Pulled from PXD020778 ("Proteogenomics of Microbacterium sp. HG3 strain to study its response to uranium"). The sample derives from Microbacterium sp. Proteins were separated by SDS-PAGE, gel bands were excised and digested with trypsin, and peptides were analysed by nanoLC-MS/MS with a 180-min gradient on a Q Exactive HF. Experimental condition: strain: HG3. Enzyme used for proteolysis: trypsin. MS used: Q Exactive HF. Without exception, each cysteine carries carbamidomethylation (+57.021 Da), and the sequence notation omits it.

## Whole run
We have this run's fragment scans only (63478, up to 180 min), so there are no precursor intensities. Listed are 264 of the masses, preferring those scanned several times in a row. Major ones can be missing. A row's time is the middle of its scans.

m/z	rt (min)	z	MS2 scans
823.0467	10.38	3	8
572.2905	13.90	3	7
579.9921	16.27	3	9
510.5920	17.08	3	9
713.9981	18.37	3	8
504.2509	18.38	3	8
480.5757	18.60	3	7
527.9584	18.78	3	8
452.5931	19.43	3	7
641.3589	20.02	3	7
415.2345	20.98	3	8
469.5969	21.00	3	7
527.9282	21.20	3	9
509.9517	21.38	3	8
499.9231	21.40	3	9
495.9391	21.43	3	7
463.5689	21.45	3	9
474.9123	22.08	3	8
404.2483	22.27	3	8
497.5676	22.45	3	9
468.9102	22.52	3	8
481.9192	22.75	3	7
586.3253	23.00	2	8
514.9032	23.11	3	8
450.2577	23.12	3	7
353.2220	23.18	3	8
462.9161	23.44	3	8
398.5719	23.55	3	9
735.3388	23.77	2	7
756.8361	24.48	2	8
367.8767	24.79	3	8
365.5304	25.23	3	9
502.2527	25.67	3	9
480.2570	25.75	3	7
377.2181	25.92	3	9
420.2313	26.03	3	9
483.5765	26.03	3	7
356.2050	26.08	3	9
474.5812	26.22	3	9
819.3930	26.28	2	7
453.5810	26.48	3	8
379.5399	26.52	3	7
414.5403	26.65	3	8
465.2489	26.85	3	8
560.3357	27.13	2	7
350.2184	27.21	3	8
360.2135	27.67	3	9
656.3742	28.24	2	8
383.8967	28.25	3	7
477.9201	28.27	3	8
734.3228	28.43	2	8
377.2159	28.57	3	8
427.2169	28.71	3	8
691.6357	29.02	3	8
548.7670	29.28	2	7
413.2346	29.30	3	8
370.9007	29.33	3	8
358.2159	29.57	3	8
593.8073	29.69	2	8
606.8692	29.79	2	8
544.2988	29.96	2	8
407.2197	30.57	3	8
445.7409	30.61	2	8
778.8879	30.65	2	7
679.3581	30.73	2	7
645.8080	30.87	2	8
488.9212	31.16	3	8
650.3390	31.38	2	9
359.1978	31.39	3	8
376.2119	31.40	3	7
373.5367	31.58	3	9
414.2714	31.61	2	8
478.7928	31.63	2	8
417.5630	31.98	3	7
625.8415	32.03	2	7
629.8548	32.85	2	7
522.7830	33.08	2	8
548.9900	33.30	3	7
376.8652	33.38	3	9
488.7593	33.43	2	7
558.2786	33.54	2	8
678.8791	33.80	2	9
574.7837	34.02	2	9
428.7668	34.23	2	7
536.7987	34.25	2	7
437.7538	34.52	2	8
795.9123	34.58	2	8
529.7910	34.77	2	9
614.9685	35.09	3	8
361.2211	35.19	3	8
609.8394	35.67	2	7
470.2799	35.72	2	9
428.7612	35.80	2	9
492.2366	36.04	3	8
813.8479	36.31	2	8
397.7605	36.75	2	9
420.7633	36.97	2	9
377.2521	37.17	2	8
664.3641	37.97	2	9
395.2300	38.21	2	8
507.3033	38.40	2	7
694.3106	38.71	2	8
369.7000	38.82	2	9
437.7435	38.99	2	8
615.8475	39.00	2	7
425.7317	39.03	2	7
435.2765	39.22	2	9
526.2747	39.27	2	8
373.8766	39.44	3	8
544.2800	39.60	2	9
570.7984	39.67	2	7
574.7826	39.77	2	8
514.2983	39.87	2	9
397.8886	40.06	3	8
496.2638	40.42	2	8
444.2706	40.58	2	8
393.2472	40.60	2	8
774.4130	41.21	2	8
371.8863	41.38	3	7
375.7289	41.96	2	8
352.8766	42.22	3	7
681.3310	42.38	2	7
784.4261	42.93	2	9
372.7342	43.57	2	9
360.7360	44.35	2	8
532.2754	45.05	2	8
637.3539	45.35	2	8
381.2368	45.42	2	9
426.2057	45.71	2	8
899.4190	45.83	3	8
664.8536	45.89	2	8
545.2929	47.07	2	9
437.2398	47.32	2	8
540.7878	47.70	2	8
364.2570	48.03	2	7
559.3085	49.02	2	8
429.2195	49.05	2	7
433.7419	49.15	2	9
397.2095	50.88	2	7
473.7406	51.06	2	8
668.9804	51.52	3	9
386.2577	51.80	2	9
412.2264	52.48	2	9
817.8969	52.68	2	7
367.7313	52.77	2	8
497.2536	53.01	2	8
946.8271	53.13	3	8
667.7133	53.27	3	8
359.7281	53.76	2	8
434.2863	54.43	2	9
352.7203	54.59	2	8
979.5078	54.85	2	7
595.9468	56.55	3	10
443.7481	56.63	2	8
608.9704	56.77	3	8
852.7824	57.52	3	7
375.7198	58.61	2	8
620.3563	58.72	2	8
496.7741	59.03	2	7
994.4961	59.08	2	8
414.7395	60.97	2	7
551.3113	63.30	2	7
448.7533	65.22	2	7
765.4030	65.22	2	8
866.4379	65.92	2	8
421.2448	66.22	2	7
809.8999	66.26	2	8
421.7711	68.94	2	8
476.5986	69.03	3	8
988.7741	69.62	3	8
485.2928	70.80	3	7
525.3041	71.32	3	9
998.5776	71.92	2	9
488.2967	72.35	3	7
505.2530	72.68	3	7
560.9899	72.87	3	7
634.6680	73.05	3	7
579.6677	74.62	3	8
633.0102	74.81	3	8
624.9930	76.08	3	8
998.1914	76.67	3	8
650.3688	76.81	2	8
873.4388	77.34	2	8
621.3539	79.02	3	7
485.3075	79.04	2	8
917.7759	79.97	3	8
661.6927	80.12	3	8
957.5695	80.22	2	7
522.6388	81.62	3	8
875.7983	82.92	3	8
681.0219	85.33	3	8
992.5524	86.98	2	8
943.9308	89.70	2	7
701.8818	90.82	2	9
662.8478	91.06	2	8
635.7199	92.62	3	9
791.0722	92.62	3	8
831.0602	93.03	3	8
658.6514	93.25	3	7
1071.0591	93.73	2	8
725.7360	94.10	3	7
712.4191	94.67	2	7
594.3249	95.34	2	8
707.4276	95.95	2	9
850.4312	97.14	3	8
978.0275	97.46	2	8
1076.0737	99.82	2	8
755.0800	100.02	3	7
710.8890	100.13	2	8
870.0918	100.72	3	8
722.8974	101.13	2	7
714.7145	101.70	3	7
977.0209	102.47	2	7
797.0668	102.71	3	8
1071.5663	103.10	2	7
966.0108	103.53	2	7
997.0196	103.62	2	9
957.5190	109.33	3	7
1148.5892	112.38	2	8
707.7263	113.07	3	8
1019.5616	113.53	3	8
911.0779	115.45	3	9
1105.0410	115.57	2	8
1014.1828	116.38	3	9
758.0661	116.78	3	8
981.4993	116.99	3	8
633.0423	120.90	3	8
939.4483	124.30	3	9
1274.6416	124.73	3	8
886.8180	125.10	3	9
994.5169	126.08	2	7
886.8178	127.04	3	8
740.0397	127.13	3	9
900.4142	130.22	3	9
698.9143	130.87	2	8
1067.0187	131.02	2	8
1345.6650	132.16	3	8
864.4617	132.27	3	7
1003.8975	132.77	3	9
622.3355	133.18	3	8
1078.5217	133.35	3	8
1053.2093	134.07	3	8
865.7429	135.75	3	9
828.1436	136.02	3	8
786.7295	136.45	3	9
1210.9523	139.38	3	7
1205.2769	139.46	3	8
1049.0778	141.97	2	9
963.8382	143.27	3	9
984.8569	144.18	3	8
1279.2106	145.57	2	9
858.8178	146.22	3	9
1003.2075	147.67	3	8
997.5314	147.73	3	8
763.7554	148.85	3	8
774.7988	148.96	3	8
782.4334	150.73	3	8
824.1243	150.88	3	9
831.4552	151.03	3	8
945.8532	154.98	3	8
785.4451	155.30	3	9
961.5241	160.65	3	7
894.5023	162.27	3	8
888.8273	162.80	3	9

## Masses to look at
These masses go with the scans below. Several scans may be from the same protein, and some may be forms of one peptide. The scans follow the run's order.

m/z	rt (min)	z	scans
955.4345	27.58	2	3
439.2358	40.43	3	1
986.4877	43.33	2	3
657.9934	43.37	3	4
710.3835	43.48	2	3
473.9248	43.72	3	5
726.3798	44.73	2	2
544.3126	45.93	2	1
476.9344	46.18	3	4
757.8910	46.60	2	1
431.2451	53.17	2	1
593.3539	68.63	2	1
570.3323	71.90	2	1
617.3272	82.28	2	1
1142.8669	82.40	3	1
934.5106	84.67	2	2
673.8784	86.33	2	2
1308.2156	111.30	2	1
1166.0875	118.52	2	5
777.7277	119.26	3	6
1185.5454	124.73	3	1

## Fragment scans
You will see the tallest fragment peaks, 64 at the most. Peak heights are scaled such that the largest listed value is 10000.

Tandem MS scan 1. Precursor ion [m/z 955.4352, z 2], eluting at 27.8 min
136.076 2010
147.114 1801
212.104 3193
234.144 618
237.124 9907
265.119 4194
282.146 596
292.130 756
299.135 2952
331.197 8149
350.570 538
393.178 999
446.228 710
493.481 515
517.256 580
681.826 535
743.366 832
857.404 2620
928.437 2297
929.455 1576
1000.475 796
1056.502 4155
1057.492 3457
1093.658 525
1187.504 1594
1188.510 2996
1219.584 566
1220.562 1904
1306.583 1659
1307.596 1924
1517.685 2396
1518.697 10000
Best match: TYQPNSYGAAGGPEADPSK
Confidence: almost certain
Could also be: -
Matched peaks:
  237.124 a2
  331.197 y3
  265.119 b2
  1056.502 y12
  212.104 internal-PN
  299.135 internal-PNS
  857.404 y9
  1517.685 y16
  928.437 y10
  136.076 immonium Y
  1307.596 y14 iso1
  147.114 y1
  1306.583 y14
  393.178 b3
  743.366 y7
  292.130 internal-YQ
  446.228 y4
  234.144 y2
  517.256 y5

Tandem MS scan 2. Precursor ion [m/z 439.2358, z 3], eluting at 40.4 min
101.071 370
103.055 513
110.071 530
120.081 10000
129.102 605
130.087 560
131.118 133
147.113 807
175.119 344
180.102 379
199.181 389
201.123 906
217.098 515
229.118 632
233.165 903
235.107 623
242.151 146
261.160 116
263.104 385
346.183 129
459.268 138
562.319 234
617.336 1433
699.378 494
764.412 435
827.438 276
Best match: FDLLQHTNTVK
Confidence: more likely than not
Could also be: FDILQHTNTVK [less likely]
Mass alone cannot separate the I and L versions.
Matched peaks (top candidate):
  120.081 immonium F
  617.336 b5
  201.123 internal-TV
  147.113 y1
  229.118 internal-DL
  235.107 a2
  129.102 y1-H2O
  130.087 y1-NH3
  110.071 immonium H
  699.378 y6
  263.104 b2
  101.071 immonium Q
  827.438 y7
  562.319 y5
  242.151 internal-LQ

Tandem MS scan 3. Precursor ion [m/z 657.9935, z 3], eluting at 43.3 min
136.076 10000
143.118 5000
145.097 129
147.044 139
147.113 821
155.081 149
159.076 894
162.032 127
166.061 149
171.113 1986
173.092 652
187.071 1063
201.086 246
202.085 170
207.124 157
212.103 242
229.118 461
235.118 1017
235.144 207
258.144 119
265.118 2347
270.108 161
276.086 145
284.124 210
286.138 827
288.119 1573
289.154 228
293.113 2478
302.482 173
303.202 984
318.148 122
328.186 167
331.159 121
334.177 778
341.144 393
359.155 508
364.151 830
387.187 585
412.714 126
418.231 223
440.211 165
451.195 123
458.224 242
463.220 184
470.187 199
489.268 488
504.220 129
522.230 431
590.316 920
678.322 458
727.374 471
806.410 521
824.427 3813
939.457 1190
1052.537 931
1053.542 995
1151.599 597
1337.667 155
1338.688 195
Best match: AVYEATGEVIDPHTADGVK
Confidence: almost certain
Could also be: -
Matched peaks:
  136.076 immonium Y
  143.118 a2
  824.427 y8
  293.113 internal-YE
  265.118 internal-YE-CO
  171.113 b2
  288.119 internal-TGE
  939.457 y9
  187.071 internal-GE
  235.118 internal-PH
  1053.542 y10 iso1
  303.202 y3
  1052.537 y10
  590.316 y6
  159.076 internal-TG
  364.151 internal-YEA
  286.138 internal-GEV
  147.113 y1
  334.177 b3
  173.092 internal-AT
  1151.599 y11
  387.187 internal-TGEV
  806.410 y8-H2O
  359.155 internal-EATG
  489.268 y5
  727.374 y7
  229.118 internal-EV
  522.230 internal-PHTAD
  201.086 internal-EA
  418.231 y4
  463.220 b4
  328.186 internal-VID
  270.108 internal-TGE-H2O
  207.124 internal-PH-CO
  1337.667 y13
  155.081 internal-AT-H2O
  145.097 internal-AT-CO
  412.714 y8++
  451.195 internal-DPHT

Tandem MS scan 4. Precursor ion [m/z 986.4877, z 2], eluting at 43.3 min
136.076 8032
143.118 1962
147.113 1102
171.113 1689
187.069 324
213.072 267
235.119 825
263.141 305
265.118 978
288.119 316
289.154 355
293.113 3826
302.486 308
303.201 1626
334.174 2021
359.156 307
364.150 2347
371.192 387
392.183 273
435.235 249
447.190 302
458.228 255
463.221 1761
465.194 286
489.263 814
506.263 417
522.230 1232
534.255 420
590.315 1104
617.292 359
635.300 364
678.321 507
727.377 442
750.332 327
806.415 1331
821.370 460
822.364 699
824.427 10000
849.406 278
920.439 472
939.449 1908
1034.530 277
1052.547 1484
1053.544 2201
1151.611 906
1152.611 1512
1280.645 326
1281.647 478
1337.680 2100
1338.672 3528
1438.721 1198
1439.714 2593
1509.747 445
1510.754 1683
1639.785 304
The same neutral mass as scan 3, at another charge and at about the same time. Recurring here: that scan's y5, y6, y7, y8, y9, y10, y11 and y13.
Best match: AVYEATGEVIDPHTADGVK
Confidence: almost certain
Could also be: -
Matched peaks:
  824.427 y8
  136.076 immonium Y
  293.113 internal-YE
  364.150 internal-YEA
  1337.680 y13
  334.174 b3
  143.118 a2
  939.449 y9
  463.221 b4
  171.113 b2
  303.201 y3
  1052.547 y10
  806.415 y8-H2O
  522.230 internal-PHTAD
  1438.721 y14
  590.315 y6
  147.113 y1
  265.118 internal-YE-CO
  1151.611 y11
  235.119 internal-PH
  489.263 y5
  1281.647 y12 iso1
  920.439 b9
  821.370 b8
  1509.747 y15
  727.377 y7
  534.255 b5
  506.263 a5
  635.300 b6
  617.292 b6-H2O
  1280.645 y12
  288.119 internal-TGE
  359.156 internal-EATG
  263.141 internal-VY
  1034.530 y10-H2O
  392.183 internal-VYE

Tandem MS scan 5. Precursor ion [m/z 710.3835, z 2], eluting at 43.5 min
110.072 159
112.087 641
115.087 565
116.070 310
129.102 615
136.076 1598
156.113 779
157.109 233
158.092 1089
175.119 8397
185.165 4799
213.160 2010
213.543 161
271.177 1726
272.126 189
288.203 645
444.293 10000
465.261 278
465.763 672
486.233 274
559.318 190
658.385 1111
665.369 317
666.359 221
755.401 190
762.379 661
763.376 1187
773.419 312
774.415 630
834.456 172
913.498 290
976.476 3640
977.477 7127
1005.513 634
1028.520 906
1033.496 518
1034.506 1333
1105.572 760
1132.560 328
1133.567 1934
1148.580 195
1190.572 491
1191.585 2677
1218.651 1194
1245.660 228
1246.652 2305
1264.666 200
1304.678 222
Best match: VIYDRDVDGVLR
Confidence: almost certain
Could also be: -
Matched peaks:
  444.293 y4
  175.119 y1
  185.165 a2
  976.476 b8
  213.160 b2
  271.177 y2-NH3
  136.076 immonium Y
  658.385 y6
  158.092 y1-NH3
  762.379 b6
  288.203 y2
  112.087 immonium R-NH3
  1033.496 b9
  1190.572 y10-NH3
  1132.560 b10
  773.419 y7
  465.261 y8++
  486.233 internal-DRDV
  157.109 y1-H2O
  1245.660 b11
  755.401 y7-H2O
  559.318 y5
  272.126 internal-VDG

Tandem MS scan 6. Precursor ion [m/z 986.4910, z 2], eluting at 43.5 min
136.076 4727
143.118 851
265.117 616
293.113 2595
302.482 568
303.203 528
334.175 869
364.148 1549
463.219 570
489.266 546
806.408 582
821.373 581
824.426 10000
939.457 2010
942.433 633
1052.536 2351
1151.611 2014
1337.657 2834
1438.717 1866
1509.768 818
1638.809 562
Same precursor as scan 4 and at about the same time. Shared peaks include scan 4's y5, y8, y9, y10, y11, y13, y14 and y15.
Best match: AVYEATGEVIDPHTADGVK
Confidence: almost certain
Could also be: -
Matched peaks:
  824.426 y8
  136.076 immonium Y
  1337.657 y13
  293.113 internal-YE
  1052.536 y10
  1151.611 y11
  939.457 y9
  1438.717 y14
  364.148 internal-YEA
  334.175 b3
  143.118 a2
  1509.768 y15
  265.117 internal-YE-CO
  806.408 y8-H2O
  821.373 b8
  463.219 b4
  1638.809 y16
  489.266 y5
  303.203 y3

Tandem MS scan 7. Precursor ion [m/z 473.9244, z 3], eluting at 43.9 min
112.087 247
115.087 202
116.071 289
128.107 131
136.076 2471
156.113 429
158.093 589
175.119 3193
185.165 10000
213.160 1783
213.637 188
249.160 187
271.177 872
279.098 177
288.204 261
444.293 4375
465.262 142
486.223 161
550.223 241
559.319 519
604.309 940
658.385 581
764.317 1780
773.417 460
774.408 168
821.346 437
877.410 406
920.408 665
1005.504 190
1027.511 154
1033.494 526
Same neutral mass as scan 5, at another charge and at about the same time. Shared peaks include scan 5's b9, y1, y2, y4, y5, y6, y7 and y8++.
Best match: VIYDRDVDGVLR
Confidence: almost certain
Could also be: -
Matched peaks:
  185.165 a2
  444.293 y4
  175.119 y1
  136.076 immonium Y
  213.160 b2
  604.309 y10++
  271.177 y2-NH3
  158.093 y1-NH3
  658.385 y6
  1033.494 b9
  559.319 y5
  773.417 y7
  288.204 y2
  112.087 immonium R-NH3
  550.223 internal-YDRD
  1005.504 a9
  279.098 internal-YD
  1027.511 y9-NH3
  465.262 y8++

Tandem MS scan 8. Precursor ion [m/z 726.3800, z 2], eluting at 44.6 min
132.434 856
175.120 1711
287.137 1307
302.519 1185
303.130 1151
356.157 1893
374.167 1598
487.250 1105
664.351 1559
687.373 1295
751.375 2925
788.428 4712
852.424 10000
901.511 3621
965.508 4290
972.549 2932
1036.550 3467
Best match: ISSGAALTSATGM[Oxidation]LR
Confidence: highly likely
Could also be: -
Matched peaks:
  852.424 y8
  788.428 b9
  965.508 y9
  901.511 y9-CH4SO
  1036.550 y10
  972.549 y10-CH4SO
  751.375 y7
  175.120 y1
  664.351 y6
  287.137 internal-SGAA
  303.130 internal-SSGA
  487.250 b6

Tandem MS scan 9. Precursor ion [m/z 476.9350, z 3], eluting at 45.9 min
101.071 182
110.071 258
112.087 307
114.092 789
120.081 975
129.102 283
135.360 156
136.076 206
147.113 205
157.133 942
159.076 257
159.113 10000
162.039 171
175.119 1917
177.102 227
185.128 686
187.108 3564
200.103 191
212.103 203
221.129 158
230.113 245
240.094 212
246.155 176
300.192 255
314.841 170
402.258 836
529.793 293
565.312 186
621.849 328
Best match: SVLASAAQLADARR
Confidence: highly likely
Could also be: -
Matched peaks:
  159.113 a2
  187.108 b2
  175.119 y1
  157.133 internal-LA-CO
  402.258 y3
  185.128 internal-LA
  621.849 y12++
  112.087 immonium R-NH3
  529.793 y10++
  159.076 internal-AS
  300.192 b3
  230.113 internal-ASA
  212.103 internal-ASA-H2O
  200.103 internal-AQ
  565.312 y11++
  101.071 immonium Q

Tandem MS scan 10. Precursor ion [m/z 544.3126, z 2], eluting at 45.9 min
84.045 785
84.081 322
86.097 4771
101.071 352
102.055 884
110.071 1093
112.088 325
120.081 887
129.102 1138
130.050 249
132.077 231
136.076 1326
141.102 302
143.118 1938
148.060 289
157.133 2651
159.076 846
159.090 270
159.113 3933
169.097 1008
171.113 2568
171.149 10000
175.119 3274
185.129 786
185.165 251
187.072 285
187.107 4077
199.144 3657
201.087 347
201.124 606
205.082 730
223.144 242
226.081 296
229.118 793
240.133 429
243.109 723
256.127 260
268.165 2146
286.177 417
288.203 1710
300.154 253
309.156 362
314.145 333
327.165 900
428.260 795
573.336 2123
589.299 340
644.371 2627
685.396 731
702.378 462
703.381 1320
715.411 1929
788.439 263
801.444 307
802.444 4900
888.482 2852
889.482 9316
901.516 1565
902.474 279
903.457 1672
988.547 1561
Best match: VSVSAAGVEIR
Confidence: highly likely
Could also be: -
Matched peaks:
  802.444 y8
  86.097 immonium L/I
  187.107 b2
  159.113 a2
  175.119 y1
  644.371 y6
  268.165 b3-H2O
  573.336 y5
  715.411 y7
  288.203 y2
  901.516 y9
  988.547 y10
  169.097 b2-H2O
  102.055 immonium E
  84.045 immonium E-H2O
  286.177 b3
  112.088 immonium R-NH3
Apparently also in the isolation window: VVSVLRVEGE (2+), giving y1 148.060, b2 199.144, y2 205.082, y5 589.299, y6 702.378, y7 801.444, y8 888.482

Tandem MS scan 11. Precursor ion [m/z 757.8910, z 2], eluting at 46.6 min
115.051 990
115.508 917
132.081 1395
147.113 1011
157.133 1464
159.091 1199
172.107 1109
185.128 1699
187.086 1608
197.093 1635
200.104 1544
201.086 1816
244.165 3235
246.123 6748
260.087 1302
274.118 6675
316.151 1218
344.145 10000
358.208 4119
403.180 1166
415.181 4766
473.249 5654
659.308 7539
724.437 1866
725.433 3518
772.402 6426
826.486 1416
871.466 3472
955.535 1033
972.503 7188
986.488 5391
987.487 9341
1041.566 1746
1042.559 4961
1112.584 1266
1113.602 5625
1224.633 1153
Best match: IASGDVTVLGEPGGSR
Confidence: highly likely
Could also be: -
Matched peaks:
  659.308 y7
  972.503 y10
  772.402 y8
  473.249 y5
  1042.559 b11
  871.466 y9
  244.165 a3
  185.128 b2
  157.133 a2
  260.087 internal-SGD
  316.151 internal-DVT

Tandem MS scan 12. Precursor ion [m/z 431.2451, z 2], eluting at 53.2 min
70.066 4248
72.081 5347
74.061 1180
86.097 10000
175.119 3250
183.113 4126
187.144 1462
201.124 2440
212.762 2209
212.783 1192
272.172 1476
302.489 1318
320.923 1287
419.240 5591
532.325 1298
Best match: EVTLFPR
Confidence: almost certain
Could also be: -
Matched peaks:
  86.097 immonium L/I
  419.240 y3
  72.081 immonium V
  70.066 immonium P
  175.119 y1
  201.124 a2
  272.172 y2
  532.325 y4
  74.061 immonium T

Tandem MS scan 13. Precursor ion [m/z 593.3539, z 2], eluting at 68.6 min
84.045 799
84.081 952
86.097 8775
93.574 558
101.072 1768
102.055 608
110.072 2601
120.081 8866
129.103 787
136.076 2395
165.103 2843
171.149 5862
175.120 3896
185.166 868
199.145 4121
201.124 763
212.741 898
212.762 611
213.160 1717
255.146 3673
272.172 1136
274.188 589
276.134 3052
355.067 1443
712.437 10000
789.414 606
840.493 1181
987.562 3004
Best match: VVFQPELVVR
Confidence: almost certain
Could also be: -
Matched peaks:
  712.437 y6
  120.081 immonium F
  86.097 immonium L/I
  171.149 a2
  199.145 b2
  175.120 y1
  276.134 internal-FQ
  987.562 y8
  101.072 immonium Q
  213.160 internal-LV
  840.493 y7
  185.166 internal-LV-CO
  84.045 immonium E-H2O
  102.055 immonium E
  274.188 y2

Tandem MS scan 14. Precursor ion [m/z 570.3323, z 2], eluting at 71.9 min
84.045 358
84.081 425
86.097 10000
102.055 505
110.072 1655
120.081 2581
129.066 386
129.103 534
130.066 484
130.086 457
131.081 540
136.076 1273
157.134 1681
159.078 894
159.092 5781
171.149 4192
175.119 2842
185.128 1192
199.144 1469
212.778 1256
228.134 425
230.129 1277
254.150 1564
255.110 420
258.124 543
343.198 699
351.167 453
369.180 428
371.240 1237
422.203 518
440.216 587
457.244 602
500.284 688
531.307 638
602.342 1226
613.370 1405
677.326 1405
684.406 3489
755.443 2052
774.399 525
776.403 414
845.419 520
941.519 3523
Best match: VVWAALEPVR
Confidence: almost certain
Could also be: -
Matched peaks:
  86.097 immonium L/I
  159.092 immonium W
  171.149 a2
  941.519 y8
  684.406 y6
  175.119 y1
  755.443 y7
  157.134 internal-AL-CO
  199.144 b2
  613.370 y5
  230.129 internal-WA-CO
  371.240 y3
  185.128 internal-AL
  500.284 y4
  258.124 internal-WA
  102.055 immonium E
  84.045 immonium E-H2O

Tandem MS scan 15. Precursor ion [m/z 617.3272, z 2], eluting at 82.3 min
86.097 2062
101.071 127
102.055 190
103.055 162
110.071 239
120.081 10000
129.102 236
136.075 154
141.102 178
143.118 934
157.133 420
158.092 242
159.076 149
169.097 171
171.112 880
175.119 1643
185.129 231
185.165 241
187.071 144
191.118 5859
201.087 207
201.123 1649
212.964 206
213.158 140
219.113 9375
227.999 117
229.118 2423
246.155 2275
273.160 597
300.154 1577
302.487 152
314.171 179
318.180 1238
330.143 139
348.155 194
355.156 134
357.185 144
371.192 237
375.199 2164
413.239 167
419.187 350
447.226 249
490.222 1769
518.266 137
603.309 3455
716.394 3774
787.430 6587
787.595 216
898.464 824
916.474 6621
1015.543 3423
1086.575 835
Best match: FAVEALIDEAR
Confidence: almost certain
Could also be: -
Matched peaks:
  120.081 immonium F
  219.113 b2
  916.474 y8
  787.430 y7
  191.118 a2
  716.394 y6
  603.309 y5
  1015.543 y9
  229.118 internal-VE
  246.155 y2
  375.199 y3
  86.097 immonium L/I
  490.222 y4
  201.123 internal-VE-CO
  175.119 y1
  300.154 internal-AVE
  318.180 b3
  143.118 internal-AV-CO
  171.112 internal-AV
  1086.575 y10
  898.464 y8-H2O
  157.133 internal-AL-CO
  447.226 b4
  158.092 y1-NH3
  371.192 internal-AVEA
  185.129 internal-AL
  201.087 internal-EA
  102.055 immonium E
  314.171 internal-EAL
  413.239 internal-VEAL
  357.185 y3-H2O
  518.266 b5

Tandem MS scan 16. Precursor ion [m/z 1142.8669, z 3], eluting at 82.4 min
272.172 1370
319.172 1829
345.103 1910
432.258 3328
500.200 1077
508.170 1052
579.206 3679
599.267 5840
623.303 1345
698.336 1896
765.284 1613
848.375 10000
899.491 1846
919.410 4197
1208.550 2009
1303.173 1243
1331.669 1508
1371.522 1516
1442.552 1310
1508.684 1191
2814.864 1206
Best match: NDDYAWGPHDAEAPNFETLRVEIQPEASVR
Confidence: highly likely
Could also be: -
Matched peaks:
  579.206 b5
  432.258 y4
  345.103 b3
  899.491 y8
  765.284 b6
  1371.522 b12
  1331.669 y24++
  1442.552 b13
  1303.173 y23++
  508.170 b4

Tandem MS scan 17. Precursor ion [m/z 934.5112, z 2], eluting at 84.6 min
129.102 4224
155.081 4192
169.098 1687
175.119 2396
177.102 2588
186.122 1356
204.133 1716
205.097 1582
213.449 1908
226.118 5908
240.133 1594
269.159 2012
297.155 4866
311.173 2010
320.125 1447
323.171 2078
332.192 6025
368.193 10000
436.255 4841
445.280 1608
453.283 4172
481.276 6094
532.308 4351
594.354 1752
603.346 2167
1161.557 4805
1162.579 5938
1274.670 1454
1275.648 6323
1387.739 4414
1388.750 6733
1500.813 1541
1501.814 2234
Best match: GPAAAILLTDDQVASLGAGK
Confidence: almost certain
Could also be: -
Matched peaks:
  368.193 b5
  1388.750 y14 iso1
  481.276 b6
  332.192 y4
  226.118 b3
  297.155 b4
  1387.739 y14
  532.308 y6
  129.102 y1-H2O
  155.081 b2
  453.283 a6
  1501.814 y15 iso1
  603.346 y7
  269.159 a4
  311.173 internal-PAAA
  594.354 b7
  204.133 y2
  169.098 internal-PA
  445.280 y5
  240.133 internal-PAA
  1500.813 y15
  186.122 y2-H2O

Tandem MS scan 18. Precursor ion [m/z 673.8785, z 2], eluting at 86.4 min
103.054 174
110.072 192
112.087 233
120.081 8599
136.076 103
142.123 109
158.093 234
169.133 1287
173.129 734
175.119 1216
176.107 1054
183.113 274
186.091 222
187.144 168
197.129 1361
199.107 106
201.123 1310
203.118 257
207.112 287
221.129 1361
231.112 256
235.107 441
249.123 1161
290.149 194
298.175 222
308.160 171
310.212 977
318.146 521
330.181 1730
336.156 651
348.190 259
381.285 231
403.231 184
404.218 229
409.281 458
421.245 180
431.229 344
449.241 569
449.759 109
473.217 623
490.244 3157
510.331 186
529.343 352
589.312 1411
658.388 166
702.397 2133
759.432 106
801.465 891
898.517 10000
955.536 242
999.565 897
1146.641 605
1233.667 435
Best match: ISFTPVLVPMSR
Confidence: highly likely
Could also be: -
Matched peaks:
  898.517 y8
  120.081 immonium F
  490.244 y4
  702.397 y6
  330.181 b3-H2O
  589.312 y5
  197.129 internal-PV
  221.129 internal-FT-CO
  201.123 b2
  169.133 internal-PV-CO
  175.119 y1
  249.123 internal-FT
  310.212 internal-PVL
  999.565 y9
  801.465 y7
  173.129 a2
  336.156 internal-SFT
  473.217 y4-NH3
  1146.641 y10
  449.241 b4
  318.146 internal-SFT-H2O
  409.281 internal-PVLV
  235.107 internal-SF
  1233.667 y11
  431.229 b4-H2O
  207.112 internal-SF-CO
  183.113 b2-H2O
  348.190 b3
  231.112 internal-FT-H2O
  158.093 y1-NH3
  112.087 immonium R-NH3
  298.175 internal-TPV
  421.245 a4
  449.759 y8++
  199.107 internal-TP

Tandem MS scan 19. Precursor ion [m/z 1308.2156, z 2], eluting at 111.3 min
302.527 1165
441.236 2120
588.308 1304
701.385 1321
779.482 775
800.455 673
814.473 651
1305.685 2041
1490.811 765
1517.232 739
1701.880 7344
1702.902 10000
Best match: LVPTLEFIPDALPENADHIGALLR selected as M+1
Confidence: about even
Could also be: -
Matched peaks:
  1702.902 b16-H2O
  1701.880 y16
  441.236 internal-PTLE
  1305.685 y12
  701.385 y13-NH3++
  779.482 y7
  800.455 b7

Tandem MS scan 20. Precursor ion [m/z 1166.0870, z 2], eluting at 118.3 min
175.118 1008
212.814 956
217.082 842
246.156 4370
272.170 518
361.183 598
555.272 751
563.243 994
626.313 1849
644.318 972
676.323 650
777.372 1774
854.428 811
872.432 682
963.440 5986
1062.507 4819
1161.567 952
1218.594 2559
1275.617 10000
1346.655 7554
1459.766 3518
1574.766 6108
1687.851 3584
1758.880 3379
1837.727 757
Best match: SEVGSLALDLAGGVVGETLSDDAR
Confidence: more likely than not
Could also be: SEVGSLAIDLAGGVVGETLSDDAR [less likely]
Mass alone cannot separate the I and L versions.
Matched peaks (top candidate):
  1275.617 y13
  1346.655 y14
  1574.766 y16
  963.440 y9
  1062.507 y10
  246.156 y2
  1687.851 y17
  1758.880 y18
  1218.594 y12
  626.313 b7-H2O
  777.372 y7
  175.118 y1
  563.243 y5
  644.318 b7
  1161.567 y11
  217.082 b2
  854.428 b9-H2O
  555.272 b6-H2O
  872.432 b9
  676.323 y6
  361.183 y3

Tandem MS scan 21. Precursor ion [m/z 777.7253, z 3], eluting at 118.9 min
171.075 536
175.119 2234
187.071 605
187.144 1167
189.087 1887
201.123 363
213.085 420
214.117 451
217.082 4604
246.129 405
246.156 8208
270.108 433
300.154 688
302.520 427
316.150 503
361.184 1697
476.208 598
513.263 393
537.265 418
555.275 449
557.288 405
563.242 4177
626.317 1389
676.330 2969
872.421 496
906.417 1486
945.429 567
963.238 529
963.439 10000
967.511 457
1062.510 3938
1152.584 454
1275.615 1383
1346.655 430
Best match: SEVGSLALDLAGGVVGETLSDDAR
Confidence: more likely than not
Could also be: SEVGSLAIDLAGGVVGETLSDDAR [less likely]
Mass alone cannot separate the I and L versions.
Matched peaks (top candidate):
  963.439 y9
  246.156 y2
  217.082 b2
  563.242 y5
  1062.510 y10
  676.330 y6
  175.119 y1
  189.087 a2
  361.184 y3
  906.417 y8
  626.317 b7-H2O
  1275.615 y13
  300.154 internal-ALD
  187.071 internal-GE
  476.208 y4
  945.429 y9-H2O
  316.150 b3
  967.511 b10-H2O
  1152.584 b13-H2O
  214.117 internal-GGV
  555.275 b6-H2O
  1346.655 y14
  201.123 internal-SL

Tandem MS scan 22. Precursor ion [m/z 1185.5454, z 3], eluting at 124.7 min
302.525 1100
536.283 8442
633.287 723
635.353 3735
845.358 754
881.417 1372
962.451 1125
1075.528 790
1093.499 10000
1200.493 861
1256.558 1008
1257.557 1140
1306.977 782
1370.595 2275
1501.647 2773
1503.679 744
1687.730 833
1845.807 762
Best match: TLDFEQEVLSVGDFQGTSVMNYPDMDVPYTR selected as M+1
Confidence: highly likely
Could also be: -
Matched peaks:
  1093.499 y9
  536.283 y4
  635.353 y5
  1501.647 y12
  1370.595 y11
  881.417 y7
  1257.557 y10 iso1
  962.451 b8
  1256.558 y10
  1687.730 y14
  1075.528 b9
  1845.807 y16
  845.358 b7-H2O

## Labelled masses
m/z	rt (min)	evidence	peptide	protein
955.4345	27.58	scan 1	TYQPNSYGAAGGPEADPSK	-
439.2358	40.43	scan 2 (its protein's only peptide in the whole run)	FDLLQHTNTVK (I or L uncertain)	DSBA oxidoreductase (A0A147EZF1) (rests on one peptide)
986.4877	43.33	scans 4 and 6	AVYEATGEVIDPHTADGVK	-
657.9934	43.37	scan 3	AVYEATGEVIDPHTADGVK	-
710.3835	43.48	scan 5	VIYDRDVDGVLR	-
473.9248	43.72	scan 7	VIYDRDVDGVLR	-
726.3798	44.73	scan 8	ISSGAALTSATGM[Oxidation]LR	rbfA
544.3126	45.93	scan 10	VSVSAAGVEIR	-
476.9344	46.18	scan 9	SVLASAAQLADARR	-
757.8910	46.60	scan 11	IASGDVTVLGEPGGSR	-
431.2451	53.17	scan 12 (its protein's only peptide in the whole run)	EVTLFPR	aspC (rests on one peptide)
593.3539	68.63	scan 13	VVFQPELVVR	-
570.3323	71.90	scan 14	VVWAALEPVR	-
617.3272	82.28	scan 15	FAVEALIDEAR	-
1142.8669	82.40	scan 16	NDDYAWGPHDAEAPNFETLRVEIQPEASVR	-
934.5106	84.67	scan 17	GPAAAILLTDDQVASLGAGK	-
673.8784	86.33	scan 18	ISFTPVLVPMSR	argC
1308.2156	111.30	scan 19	LVPTLEFIPDALPENADHIGALLR selected as M+1 (uncertain)	rbfA, if the peptide is right
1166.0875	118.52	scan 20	SEVGSLALDLAGGVVGETLSDDAR (I or L uncertain)	-
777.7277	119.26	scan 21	SEVGSLALDLAGGVVGETLSDDAR (I or L uncertain)	-
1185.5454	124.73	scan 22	TLDFEQEVLSVGDFQGTSVMNYPDMDVPYTR selected as M+1	-